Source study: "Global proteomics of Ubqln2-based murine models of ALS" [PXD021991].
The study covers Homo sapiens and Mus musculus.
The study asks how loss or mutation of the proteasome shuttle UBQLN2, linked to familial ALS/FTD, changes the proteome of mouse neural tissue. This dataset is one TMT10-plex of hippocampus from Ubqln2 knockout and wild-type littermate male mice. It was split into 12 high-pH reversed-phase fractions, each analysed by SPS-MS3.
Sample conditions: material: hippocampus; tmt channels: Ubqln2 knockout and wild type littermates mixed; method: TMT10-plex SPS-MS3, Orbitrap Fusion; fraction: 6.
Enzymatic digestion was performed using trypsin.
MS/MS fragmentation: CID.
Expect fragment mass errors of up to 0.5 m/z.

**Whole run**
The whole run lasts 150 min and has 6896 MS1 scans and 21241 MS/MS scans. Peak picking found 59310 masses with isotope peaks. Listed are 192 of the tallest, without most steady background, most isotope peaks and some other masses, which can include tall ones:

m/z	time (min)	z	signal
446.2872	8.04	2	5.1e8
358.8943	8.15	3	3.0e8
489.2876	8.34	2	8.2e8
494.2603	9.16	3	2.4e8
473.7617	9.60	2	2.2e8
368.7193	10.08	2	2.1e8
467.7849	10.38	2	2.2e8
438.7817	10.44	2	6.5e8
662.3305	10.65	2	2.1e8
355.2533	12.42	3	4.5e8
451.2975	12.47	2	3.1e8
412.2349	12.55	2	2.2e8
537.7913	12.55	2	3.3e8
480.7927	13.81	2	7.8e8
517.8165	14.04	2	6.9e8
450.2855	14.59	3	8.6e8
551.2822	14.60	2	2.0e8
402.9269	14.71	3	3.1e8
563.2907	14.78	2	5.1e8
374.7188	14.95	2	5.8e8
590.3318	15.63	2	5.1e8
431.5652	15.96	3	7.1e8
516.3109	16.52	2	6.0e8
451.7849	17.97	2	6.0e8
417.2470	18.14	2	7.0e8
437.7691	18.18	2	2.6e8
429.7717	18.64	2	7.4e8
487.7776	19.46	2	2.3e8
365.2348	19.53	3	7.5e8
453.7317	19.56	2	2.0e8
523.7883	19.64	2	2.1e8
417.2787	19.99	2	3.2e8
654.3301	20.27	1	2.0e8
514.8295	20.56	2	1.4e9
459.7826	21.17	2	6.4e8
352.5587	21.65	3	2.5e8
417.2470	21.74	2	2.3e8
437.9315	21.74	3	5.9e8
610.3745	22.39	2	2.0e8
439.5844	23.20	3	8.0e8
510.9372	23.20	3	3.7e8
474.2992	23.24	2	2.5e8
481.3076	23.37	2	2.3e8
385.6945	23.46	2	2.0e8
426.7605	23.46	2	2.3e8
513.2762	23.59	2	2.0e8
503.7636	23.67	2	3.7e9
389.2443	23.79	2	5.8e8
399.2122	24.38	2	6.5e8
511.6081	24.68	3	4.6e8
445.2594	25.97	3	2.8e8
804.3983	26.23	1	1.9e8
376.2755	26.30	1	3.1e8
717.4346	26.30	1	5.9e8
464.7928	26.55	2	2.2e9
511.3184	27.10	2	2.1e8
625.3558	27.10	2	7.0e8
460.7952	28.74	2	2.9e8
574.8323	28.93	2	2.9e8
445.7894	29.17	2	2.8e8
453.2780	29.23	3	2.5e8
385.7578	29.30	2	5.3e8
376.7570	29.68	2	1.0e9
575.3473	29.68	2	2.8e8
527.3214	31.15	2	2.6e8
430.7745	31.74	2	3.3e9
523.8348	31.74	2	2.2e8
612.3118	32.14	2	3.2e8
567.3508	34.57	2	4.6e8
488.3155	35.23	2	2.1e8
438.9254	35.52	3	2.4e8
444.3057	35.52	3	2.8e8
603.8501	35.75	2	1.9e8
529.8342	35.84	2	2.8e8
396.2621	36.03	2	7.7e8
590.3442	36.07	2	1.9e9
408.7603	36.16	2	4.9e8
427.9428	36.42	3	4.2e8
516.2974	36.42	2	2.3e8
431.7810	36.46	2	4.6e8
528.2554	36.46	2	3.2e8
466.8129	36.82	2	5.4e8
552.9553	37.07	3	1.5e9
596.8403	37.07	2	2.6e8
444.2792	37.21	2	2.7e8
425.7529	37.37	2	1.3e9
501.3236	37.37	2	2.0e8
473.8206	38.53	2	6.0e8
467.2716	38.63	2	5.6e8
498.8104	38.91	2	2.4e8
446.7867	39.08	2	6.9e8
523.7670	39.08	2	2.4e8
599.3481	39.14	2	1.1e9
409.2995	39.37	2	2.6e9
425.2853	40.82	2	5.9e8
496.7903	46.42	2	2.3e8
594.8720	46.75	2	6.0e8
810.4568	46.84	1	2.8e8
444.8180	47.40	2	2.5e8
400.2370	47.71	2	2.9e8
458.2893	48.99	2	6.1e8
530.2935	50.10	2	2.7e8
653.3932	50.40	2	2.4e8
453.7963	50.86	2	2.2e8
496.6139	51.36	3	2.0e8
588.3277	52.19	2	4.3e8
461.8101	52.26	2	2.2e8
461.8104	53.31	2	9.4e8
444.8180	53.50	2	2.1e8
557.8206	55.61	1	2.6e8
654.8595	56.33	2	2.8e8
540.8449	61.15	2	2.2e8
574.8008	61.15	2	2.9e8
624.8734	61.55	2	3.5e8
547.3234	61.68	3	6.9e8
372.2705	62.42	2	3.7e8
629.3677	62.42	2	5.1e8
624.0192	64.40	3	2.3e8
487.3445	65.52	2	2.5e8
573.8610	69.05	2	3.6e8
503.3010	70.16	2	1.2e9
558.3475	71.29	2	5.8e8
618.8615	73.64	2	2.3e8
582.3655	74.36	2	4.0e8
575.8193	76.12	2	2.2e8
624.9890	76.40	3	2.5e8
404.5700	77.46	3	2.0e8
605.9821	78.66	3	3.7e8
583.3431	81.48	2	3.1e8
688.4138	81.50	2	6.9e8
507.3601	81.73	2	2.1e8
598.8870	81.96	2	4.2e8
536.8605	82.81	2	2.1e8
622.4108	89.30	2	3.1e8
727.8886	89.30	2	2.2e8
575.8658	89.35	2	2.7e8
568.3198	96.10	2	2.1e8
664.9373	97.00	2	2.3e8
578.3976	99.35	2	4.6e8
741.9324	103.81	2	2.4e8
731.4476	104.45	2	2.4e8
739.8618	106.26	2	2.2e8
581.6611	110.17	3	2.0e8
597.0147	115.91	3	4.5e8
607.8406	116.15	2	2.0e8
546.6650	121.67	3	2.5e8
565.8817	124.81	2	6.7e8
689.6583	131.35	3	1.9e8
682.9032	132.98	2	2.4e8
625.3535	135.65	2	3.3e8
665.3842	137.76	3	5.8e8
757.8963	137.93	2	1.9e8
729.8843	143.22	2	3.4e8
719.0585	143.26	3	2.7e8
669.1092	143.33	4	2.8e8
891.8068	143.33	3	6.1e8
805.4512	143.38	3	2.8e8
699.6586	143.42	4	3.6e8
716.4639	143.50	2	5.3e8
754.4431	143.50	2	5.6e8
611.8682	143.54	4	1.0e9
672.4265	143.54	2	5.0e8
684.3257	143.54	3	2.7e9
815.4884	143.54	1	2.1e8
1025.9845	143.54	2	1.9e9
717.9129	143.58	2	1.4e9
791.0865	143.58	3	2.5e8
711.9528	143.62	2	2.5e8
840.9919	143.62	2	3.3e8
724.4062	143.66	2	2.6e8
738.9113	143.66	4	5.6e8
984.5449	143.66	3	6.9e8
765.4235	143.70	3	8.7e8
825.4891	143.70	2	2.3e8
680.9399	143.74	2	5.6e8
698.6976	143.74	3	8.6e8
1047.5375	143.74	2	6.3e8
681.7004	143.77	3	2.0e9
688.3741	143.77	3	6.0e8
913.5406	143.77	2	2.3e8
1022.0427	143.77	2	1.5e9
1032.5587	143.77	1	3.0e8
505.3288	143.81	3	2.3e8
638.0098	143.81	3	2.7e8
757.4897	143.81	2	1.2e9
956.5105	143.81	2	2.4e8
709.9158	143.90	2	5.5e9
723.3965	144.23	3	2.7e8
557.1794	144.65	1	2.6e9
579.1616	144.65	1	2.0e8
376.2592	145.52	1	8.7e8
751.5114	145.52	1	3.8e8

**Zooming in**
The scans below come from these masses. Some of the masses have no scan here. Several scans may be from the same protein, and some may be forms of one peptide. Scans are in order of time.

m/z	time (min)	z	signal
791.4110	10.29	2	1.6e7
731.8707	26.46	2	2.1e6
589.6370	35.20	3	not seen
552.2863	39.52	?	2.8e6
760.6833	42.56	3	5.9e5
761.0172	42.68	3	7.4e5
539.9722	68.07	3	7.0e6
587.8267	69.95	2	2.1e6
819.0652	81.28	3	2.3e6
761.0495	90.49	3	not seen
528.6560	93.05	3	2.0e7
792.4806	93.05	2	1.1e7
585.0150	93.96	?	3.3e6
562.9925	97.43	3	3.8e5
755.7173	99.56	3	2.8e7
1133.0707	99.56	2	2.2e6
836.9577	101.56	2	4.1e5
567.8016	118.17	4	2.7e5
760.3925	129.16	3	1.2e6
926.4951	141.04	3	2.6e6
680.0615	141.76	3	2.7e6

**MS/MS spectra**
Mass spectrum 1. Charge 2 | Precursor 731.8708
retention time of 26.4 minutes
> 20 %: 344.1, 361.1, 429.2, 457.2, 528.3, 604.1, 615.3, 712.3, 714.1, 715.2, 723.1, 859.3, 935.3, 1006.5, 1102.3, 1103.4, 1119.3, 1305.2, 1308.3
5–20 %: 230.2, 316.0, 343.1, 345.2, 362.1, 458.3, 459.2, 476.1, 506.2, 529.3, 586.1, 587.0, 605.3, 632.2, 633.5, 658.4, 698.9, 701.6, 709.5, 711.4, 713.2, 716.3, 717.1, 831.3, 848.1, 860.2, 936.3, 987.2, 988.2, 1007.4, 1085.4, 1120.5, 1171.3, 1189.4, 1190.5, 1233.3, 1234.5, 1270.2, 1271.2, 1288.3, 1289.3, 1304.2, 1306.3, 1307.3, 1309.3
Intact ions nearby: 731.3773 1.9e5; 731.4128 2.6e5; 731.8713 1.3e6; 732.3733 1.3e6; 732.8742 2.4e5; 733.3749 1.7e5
Identified fragments: 1102.3 is b8+, 361.1 is y3+, 723.1 is parent-H2O++, 457.2 is b2+, 528.3 is b3+, 344.1 is b1+, 1006.5 is y9+, 604.1 is y5+, 1103.4 is b8+ 13C, 935.3 is y8+, 615.3 is b4+, 859.3 is b6+, 429.2 is a2+, 712.3 is b5-H2O+, 1119.3 is y10+, 1120.5 is y10+ 13C, 1007.4 is y9+ 13C, 860.2 is b6+ 13C, 362.1 is y3+ 13C, 1189.4 is b9+, 605.3 is y5+ 13C, 529.3 is b3+ 13C, 936.3 is y8+ 13C, 458.3 is b2+ 13C, 1085.4 is b8-NH3+, 316.0 is a1+, 1190.5 is b9+ 13C, 586.1 is y5-H2O+, 476.1 is y4+, 343.1 is y3-H2O+
Rank 1: [TMT6plex]-NLASDEQDSVR (prob. 0.99)

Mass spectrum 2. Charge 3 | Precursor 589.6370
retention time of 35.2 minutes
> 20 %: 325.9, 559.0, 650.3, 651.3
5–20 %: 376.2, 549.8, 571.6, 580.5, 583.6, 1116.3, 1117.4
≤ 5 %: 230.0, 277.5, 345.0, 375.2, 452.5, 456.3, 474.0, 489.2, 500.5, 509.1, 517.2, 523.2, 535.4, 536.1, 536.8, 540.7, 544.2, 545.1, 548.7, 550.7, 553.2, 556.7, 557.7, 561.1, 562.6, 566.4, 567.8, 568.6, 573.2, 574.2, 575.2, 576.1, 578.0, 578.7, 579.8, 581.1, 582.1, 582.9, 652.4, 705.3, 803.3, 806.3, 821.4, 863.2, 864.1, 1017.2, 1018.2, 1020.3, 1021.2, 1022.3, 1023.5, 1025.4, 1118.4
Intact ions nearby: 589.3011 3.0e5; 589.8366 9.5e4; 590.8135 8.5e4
Identified fragments: nothing assigned
Rank 1: unassigned

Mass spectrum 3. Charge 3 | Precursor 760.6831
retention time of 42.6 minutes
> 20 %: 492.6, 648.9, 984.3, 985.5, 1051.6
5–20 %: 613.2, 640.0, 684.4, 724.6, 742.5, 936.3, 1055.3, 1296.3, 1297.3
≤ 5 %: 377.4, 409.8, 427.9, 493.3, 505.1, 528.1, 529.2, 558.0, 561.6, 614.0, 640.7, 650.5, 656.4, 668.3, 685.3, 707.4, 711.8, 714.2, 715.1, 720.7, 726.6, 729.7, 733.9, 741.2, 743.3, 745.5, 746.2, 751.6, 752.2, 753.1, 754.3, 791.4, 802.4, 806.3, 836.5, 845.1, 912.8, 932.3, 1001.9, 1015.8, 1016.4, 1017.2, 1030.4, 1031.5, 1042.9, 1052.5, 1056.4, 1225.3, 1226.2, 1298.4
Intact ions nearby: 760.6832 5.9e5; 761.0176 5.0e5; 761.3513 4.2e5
Identified fragments: 648.9 is b10++, 984.3 is y8+, 492.6 is y8++, 1051.6 is b17++, 1296.3 is b10+, 613.2 is b9++, 1055.3 is y9+, 1297.3 is b10+ 13C, 1015.8 is b16++, 528.1 is y9++, 753.1 is b5+, 1225.3 is b9+, 754.3 is b5+ 13C, 1056.4 is y9+ 13C, 1226.2 is b9+ 13C
Rank 1: [TMT6plex]-QGPQLTDQQAPPHQDC[Carbamidomethyl]AC[Carbamidomethyl] (prob. 0.99)

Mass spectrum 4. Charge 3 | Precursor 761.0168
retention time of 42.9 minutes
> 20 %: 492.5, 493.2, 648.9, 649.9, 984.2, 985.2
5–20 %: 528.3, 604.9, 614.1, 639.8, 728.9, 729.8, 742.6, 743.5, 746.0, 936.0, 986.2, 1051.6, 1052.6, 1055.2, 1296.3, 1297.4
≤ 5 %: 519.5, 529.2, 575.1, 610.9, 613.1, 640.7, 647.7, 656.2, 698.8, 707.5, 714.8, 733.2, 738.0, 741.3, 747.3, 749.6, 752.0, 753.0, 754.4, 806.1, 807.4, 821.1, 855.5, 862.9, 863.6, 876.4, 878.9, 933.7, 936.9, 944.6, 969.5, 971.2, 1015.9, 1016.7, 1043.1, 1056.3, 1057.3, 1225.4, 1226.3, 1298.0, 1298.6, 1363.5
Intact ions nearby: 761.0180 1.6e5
Identified fragments: 648.9 is b10++, 984.2 is y8+, 493.2 is y8++, 1051.6 is b17++, 1296.3 is b10+, 1297.4 is b10+ 13C, 746.0 is b12++, 1055.2 is y9+, 528.3 is y9++, 936.0 is b15++, 1015.9 is b16++, 613.1 is b9++, 656.2 is y11++, 969.5 is b7+, 1056.3 is y9+ 13C
Rank 1: [TMT6plex]-QGPQLTDQQAPPHQDC[Carbamidomethyl]AC[Carbamidomethyl] selected as M+1 (prob. 0.99)

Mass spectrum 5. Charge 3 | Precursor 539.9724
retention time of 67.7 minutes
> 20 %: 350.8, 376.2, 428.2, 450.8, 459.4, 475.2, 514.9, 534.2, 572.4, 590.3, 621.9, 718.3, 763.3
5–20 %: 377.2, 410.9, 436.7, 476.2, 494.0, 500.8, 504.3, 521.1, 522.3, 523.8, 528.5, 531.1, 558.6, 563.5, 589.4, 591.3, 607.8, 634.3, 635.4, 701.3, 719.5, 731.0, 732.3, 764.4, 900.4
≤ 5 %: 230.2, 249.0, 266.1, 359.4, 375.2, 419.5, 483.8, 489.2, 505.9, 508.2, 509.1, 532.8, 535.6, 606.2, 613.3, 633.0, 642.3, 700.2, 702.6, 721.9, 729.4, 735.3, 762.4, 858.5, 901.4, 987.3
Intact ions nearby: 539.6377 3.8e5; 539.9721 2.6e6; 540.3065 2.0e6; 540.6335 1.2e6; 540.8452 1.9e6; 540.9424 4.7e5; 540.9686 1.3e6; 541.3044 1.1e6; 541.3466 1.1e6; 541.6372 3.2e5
Identified fragments: 534.2 is parent-H2O+++, 514.9 is b7++, 572.4 is b8++, 590.3 is y3+, 450.8 is b6++, 376.2 is y1+, 763.3 is b5+, 475.2 is y2+, 718.3 is y4+, 428.2 is y5++, 621.9 is b9++, 764.4 is b5+ 13C, 900.4 is b6+, 634.3 is b4+, 719.5 is y4+ 13C, 591.3 is y3+ 13C, 701.3 is y4-NH3+, 476.2 is y2+ 13C, 635.4 is b4+ 13C, 901.4 is b6+ 13C
Rank 1: [TMT6plex]-FSGIEHQDVK[TMT6plex] (prob. 0.99)

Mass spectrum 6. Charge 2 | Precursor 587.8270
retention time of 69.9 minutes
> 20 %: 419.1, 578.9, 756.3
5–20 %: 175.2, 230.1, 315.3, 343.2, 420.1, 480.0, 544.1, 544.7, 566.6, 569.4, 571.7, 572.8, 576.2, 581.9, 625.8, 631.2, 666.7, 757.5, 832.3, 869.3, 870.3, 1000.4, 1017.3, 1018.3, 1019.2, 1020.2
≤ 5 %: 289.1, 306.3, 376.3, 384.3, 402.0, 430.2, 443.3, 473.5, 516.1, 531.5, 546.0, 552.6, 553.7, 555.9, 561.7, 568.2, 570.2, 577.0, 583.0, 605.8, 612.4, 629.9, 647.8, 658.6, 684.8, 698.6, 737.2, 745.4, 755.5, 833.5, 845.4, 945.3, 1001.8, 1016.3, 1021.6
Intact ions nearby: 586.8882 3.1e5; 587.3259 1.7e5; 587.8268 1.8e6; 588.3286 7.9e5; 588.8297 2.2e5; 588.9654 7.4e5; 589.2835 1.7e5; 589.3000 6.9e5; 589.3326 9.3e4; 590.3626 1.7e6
Identified fragments: 756.3 is b5+, 419.1 is y3+, 578.9 is parent-H2O++, 757.5 is b5+ 13C, 869.3 is b6+, 832.3 is y7+, 420.1 is y3+ 13C, 1000.4 is b7+, 343.2 is b1+, 175.2 is y1+, 544.1 is b3+, 631.2 is y5+, 315.3 is a1+, 870.3 is b6+ 13C, 430.2 is b2+, 833.5 is y7+ 13C, 745.4 is y6+
Rank 1: [TMT6plex]-LSNPDLMR (prob. 0.99)

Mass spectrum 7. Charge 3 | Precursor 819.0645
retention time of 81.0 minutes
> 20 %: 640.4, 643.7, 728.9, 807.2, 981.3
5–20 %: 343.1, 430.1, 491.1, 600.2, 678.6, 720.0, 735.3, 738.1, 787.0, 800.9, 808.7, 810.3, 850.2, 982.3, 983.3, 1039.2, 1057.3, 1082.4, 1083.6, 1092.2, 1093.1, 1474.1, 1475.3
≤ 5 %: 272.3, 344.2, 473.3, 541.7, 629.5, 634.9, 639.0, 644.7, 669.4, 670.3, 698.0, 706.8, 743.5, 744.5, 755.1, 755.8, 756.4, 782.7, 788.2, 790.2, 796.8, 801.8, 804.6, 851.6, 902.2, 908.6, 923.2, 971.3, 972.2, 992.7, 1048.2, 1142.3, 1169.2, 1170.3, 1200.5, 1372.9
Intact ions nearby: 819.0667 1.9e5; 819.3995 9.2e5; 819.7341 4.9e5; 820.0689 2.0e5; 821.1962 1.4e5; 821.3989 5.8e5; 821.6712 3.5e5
Identified fragments: 728.9 is b14-H2O++, 981.3 is y9+, 643.7 is b12++, 640.4 is b4+, 982.3 is y9+ 13C, 1057.3 is b20++, 491.1 is y9++, 600.2 is b11++, 343.1 is y3+, 1082.4 is y10+, 430.1 is b2+, 634.9 is b12-H2O++, 541.7 is y10++
Rank 1: [TMT6plex]-SIPISEDGGGGSSTPEDPAEAPR (prob. 0.90)

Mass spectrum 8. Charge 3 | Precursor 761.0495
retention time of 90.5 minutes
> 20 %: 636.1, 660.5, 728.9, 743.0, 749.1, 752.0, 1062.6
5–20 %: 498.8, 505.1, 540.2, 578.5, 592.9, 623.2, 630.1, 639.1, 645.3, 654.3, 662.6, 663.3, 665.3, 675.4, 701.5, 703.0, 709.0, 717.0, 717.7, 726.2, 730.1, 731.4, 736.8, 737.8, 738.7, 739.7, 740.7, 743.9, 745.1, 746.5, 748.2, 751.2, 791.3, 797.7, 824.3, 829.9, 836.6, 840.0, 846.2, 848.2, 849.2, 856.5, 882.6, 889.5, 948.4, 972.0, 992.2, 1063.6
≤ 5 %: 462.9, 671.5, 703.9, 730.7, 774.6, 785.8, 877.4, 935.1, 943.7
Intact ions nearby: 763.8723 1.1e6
Identified fragments: 749.1 is y16++, 736.8 is b16-H2O++, 848.2 is y8+, 592.9 is b12-H2O++, 791.3 is y7+, 849.2 is y8+ 13C, 623.2 is y5+, 856.5 is b8+, 540.2 is y11++, 943.7 is b9+
Rank 1: [TMT6plex]-SGLGLGAASASTSGSGPADSVM[Oxidation]R (prob. 0.90)

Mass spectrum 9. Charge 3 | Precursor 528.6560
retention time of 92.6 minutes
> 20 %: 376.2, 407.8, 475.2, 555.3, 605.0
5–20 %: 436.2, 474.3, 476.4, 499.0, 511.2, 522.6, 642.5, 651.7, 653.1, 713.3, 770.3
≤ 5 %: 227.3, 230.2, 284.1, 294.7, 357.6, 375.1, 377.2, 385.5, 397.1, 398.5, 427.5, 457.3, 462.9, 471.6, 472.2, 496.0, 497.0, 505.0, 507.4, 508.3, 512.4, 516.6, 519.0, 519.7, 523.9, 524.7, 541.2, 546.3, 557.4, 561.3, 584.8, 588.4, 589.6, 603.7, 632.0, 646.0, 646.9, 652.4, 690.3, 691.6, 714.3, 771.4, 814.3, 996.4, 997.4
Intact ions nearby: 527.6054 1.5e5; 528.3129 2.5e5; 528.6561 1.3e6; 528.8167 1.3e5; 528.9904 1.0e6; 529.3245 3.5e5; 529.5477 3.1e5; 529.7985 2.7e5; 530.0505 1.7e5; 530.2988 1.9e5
Identified fragments: 605.0 is b10++, 555.3 is b9++, 376.2 is y1+, 475.2 is y2+, 407.8 is y5++, 499.0 is b8++, 770.3 is b6+, 436.2 is y6++, 522.6 is parent-H2O+++, 713.3 is b5+, 476.4 is y2+ 13C, 511.2 is b3-H2O+, 377.2 is y1+ 13C, 996.4 is b8+, 588.4 is y3+, 771.4 is b6+ 13C, 385.5 is b6++, 471.6 is y7++, 714.3 is b5+ 13C, 997.4 is b8+ 13C
Rank 1: [TMT6plex]-NQGLAGPELVK[TMT6plex] (prob. 0.99)

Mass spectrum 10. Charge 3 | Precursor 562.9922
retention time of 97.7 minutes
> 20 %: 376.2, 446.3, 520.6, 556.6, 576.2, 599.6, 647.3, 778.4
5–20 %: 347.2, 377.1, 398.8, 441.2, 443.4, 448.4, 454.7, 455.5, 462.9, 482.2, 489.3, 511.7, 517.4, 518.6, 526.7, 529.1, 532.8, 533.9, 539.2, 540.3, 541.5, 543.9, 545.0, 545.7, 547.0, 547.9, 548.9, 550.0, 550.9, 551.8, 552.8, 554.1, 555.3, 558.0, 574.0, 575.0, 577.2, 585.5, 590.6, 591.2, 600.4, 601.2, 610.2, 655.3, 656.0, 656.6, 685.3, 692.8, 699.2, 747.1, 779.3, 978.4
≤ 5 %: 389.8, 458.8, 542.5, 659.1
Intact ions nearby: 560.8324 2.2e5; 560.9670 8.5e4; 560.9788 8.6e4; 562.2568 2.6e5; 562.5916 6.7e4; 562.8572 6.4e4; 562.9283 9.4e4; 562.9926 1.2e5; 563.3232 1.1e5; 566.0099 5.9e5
Identified fragments: 647.3 is y4+, 376.2 is y1+, 520.6 is b7++, 446.3 is y6++ or b6-H2O++, 576.2 is y3+, 778.4 is y5+, 455.5 is b6++, 489.3 is y2+, 539.2 is y8++, 577.2 is y3+ 13C, 377.1 is y1+ 13C, 398.8 is b5++, 610.2 is b3+
Rank 1: [TMT6plex]-DQHVSIMASLK[TMT6plex] (prob. 0.99)

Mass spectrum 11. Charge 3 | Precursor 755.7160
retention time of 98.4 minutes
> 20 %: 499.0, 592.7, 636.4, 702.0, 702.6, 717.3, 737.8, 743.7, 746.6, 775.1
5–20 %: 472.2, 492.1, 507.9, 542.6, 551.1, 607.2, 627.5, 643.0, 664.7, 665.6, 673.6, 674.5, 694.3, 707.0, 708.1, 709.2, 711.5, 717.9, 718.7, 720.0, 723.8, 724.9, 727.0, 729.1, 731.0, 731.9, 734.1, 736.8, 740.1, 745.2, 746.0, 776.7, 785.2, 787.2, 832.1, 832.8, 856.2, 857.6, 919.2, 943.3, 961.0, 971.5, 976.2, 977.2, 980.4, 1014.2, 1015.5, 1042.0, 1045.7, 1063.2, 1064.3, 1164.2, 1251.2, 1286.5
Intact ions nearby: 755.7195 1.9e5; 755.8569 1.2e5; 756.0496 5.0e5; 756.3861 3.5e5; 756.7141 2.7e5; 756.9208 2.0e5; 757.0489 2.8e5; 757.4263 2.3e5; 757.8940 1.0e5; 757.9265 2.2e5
Against scan 8, this peptide measures about 16.00 Da lighter. Recurring here: scan 8's b8+ and b9+. Moved by the same mass: that scan's y5+ to 607.2, y7+ to 775.1, y8+ to 832.1.
Identified fragments: 636.4 is b13-H2O++, 717.3 is b15++, 775.1 is y7+, 592.7 is b12-H2O++, 1045.7 is b22++, 736.8 is b16-H2O++, 832.1 is y8+, 976.2 is y10+, 1063.2 is y11+, 673.6 is b14++, 551.1 is b11++, 971.5 is b21-H2O++, 664.7 is b14-H2O++, 919.2 is y9+, 943.3 is b9+, 785.2 is b7+, 980.4 is b21++, 1064.3 is y11+ 13C, 492.1 is y4+, 1014.2 is b10+, 607.2 is y5+, 856.2 is b8+, 1164.2 is y12+, 1251.2 is y13+
Rank 1: [TMT6plex]-SGLGLGAASASTSGSGPADSVMR (prob. 0.90)

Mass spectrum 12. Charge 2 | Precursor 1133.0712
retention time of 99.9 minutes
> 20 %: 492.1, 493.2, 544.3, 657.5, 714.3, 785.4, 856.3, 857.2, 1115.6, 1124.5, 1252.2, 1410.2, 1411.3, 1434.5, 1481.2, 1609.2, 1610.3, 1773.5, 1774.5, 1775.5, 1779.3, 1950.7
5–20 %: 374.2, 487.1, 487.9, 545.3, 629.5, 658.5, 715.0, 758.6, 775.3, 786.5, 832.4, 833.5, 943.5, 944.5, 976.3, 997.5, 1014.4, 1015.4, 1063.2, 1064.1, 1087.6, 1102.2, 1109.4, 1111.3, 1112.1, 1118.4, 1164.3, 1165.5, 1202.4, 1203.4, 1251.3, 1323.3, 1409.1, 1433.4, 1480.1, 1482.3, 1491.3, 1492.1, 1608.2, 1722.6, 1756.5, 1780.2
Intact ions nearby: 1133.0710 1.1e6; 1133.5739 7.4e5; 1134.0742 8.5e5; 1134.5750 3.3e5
Same neutral mass as scan 11, in a different charge state, but 2 min later. Recurring here: that scan's b10+, y4+, y7+, y8+, y10+, y11+, y12+ and y13+.
Identified fragments: 492.1 is y4+, 785.4 is b7+, 856.3 is b8+, 544.3 is b4+, 714.3 is b6+, 493.2 is y4+ 13C, 657.5 is b5+, 1202.4 is b12+, 1063.2 is y11+, 487.1 is b3+, 832.4 is y8+, 786.5 is b7+ 13C, 775.3 is y7+, 1064.1 is y11+ 13C, 1251.3 is y13+, 1164.3 is y12+, 1014.4 is b10+, 1203.4 is b12+ 13C, 976.3 is y10+, 943.5 is b9+, 629.5 is a5+, 658.5 is b5+ 13C, 833.5 is y8+ 13C, 374.2 is b2+
Rank 1: [TMT6plex]-SGLGLGAASASTSGSGPADSVMR (prob. 0.99)

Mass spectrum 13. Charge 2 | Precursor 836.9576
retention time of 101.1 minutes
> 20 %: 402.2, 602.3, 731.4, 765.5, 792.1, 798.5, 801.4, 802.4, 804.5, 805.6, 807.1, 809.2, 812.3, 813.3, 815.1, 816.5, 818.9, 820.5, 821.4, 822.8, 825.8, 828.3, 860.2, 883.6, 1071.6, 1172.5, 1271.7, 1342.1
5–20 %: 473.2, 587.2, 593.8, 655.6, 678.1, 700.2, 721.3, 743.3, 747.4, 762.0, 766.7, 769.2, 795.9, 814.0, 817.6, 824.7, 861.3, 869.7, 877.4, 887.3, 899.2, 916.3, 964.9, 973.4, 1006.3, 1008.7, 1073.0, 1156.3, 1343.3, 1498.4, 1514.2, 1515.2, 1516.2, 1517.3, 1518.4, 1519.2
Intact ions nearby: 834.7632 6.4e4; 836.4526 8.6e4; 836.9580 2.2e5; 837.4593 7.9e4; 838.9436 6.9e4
Identified fragments: 1271.7 is y11+, 828.3 is parent-H2O++, 731.4 is b5+, 602.3 is b4+, 1071.6 is y9+, 1172.5 is b9+, 402.2 is y3+ or b2+, 473.2 is b3+, 973.4 is b7+, 700.2 is y6+
Rank 1: [TMT6plex]-TAAEEELQAVVQR (prob. 0.99)

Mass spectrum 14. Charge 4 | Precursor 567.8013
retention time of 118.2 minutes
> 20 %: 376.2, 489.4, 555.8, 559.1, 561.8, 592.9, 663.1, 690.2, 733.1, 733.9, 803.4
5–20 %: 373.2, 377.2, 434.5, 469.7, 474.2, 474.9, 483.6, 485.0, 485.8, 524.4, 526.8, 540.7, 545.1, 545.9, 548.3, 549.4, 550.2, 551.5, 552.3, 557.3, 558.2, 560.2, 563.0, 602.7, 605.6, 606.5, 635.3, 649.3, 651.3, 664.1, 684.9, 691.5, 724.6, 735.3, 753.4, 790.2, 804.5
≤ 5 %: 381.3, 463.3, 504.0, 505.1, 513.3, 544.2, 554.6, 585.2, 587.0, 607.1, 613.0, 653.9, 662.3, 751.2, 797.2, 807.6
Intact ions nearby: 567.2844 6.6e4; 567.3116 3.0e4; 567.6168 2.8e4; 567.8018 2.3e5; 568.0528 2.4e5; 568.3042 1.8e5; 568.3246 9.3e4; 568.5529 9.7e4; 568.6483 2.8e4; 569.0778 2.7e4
Identified fragments: 489.4 is y11+++, 733.9 is y11++, 690.2 is b4+, 376.2 is y1+, 803.4 is b5+, 592.9 is y8++, 559.1 is b3+, 753.4 is b11++, 804.5 is b5+ 13C, 684.9 is y10++ or b10++, 377.2 is y1+ 13C, 635.3 is y4+, 463.3 is y2+
Rank 1: [TMT6plex]-DDVMLPALHFHQGDSK[TMT6plex] (prob. 0.99)

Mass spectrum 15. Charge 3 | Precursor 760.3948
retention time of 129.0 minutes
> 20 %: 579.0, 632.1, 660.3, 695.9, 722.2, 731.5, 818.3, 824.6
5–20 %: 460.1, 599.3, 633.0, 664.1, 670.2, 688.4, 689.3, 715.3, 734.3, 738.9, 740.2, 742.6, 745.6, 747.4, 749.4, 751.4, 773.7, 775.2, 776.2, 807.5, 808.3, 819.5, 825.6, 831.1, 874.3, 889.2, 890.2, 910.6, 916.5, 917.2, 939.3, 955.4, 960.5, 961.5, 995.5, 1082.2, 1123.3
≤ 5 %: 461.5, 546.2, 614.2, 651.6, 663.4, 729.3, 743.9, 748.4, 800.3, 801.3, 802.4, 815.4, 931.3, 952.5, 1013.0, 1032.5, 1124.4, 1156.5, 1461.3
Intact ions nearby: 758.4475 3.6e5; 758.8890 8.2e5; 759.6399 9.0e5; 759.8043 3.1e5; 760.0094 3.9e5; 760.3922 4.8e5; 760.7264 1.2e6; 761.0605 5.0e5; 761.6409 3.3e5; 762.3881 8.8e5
Identified fragments: 731.5 is b13++, 722.2 is b13-H2O++, 695.9 is b12++, 579.0 is b10++, 818.3 is y7+, 824.6 is b14++, 632.1 is y6+, 660.3 is b11++, 670.2 is b5+, 889.2 is y8+, 460.1 is y4+, 1123.3 is y10+, 633.0 is y6+ 13C, 995.5 is b18++, 599.3 is b4+, 890.2 is y8+ 13C, 740.2 is b6-NH3+, 910.6 is b16++, 801.3 is y7-NH3+, 614.2 is y6-H2O+, 800.3 is y7-H2O+, 729.3 is a6+, 1124.4 is y10+ 13C, 1156.5 is b10+, 815.4 is b14-H2O++
Rank 1: [TMT6plex]-GAQIASTGQLYAAWN[Deamidated]GGLDR (prob. 0.85)

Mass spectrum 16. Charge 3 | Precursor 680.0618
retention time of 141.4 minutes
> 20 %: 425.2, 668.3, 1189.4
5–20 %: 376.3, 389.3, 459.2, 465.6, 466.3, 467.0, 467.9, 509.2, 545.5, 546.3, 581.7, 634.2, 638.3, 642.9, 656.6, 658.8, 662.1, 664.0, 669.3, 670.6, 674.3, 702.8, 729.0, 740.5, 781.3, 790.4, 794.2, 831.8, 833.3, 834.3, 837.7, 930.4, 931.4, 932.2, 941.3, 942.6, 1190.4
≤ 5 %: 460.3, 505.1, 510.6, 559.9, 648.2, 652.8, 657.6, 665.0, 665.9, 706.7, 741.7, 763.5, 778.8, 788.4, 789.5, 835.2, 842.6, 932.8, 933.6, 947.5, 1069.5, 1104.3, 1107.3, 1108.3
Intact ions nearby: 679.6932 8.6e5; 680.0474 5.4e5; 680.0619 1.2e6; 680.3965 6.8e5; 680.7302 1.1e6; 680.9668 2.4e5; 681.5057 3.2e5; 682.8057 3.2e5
Identified fragments: 425.2 is b3++, 546.3 is b5++, 376.3 is y1+, 638.3 is b7++, 831.8 is y10++ or b10++, 674.3 is parent-H2O+++, 702.8 is b8++, 634.2 is y3+, 947.5 is y6+, 652.8 is y9++, 763.5 is y4+
Rank 1: [TMT6plex]-FK[TMT6plex]DLEALEEEK[TMT6plex] (prob. 0.99)

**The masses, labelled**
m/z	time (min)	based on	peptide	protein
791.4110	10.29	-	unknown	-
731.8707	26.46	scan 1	[TMT6plex]-NLASDEQDSVR	Ppp2r1a (or a close relative)
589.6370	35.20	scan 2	unknown	-
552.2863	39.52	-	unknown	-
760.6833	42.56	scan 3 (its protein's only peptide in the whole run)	[TMT6plex]-QGPQLTDQQAPPHQDC[Carbamidomethyl]AC[Carbamidomethyl]	Rab3a (rests on one peptide)
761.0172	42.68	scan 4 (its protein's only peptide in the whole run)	[TMT6plex]-QGPQLTDQQAPPHQDC[Carbamidomethyl]AC[Carbamidomethyl] selected as M+1	Rab3a (rests on one peptide)
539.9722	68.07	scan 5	[TMT6plex]-FSGIEHQDVK[TMT6plex]	Rasal1
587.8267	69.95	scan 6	[TMT6plex]-LSNPDLMR	Ubqln1 (or a close relative)
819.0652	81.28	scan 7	[TMT6plex]-SIPISEDGGGGSSTPEDPAEAPR	Bcan
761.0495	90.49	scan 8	[TMT6plex]-SGLGLGAASASTSGSGPADSVM[Oxidation]R	Map6
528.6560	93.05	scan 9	[TMT6plex]-NQGLAGPELVK[TMT6plex]	Map6
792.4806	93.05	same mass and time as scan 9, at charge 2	[TMT6plex]-NQGLAGPELVK[TMT6plex]	Map6
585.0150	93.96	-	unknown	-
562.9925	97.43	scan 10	[TMT6plex]-DQHVSIMASLK[TMT6plex]	Map6
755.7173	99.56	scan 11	[TMT6plex]-SGLGLGAASASTSGSGPADSVMR	Map6
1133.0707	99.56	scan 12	[TMT6plex]-SGLGLGAASASTSGSGPADSVMR	Map6
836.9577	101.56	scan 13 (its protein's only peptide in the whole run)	[TMT6plex]-TAAEEELQAVVQR	Golgb1 (rests on one peptide)
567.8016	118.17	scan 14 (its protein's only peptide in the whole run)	[TMT6plex]-DDVMLPALHFHQGDSK[TMT6plex]	Tbc1d15 (rests on one peptide)
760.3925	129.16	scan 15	[TMT6plex]-GAQIASTGQLYAAWN[Deamidated]GGLDR	Bcan
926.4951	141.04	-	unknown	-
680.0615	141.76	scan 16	[TMT6plex]-FK[TMT6plex]DLEALEEEK[TMT6plex]	Bcan

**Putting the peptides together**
- Scans 7, 15 and 16: 3 peptides of Brevican core protein (Bcan, Q61361). These scans cover residues 280-299, 402-424 and 454-464 of its 883 residues.
- Scans 8, 9, 10, 11 and 12: 3 peptides of Microtubule-associated protein 6 (Map6, Q7TSJ2). These scans cover residues 98-120, 740-750 and 762-772 of its 906 residues.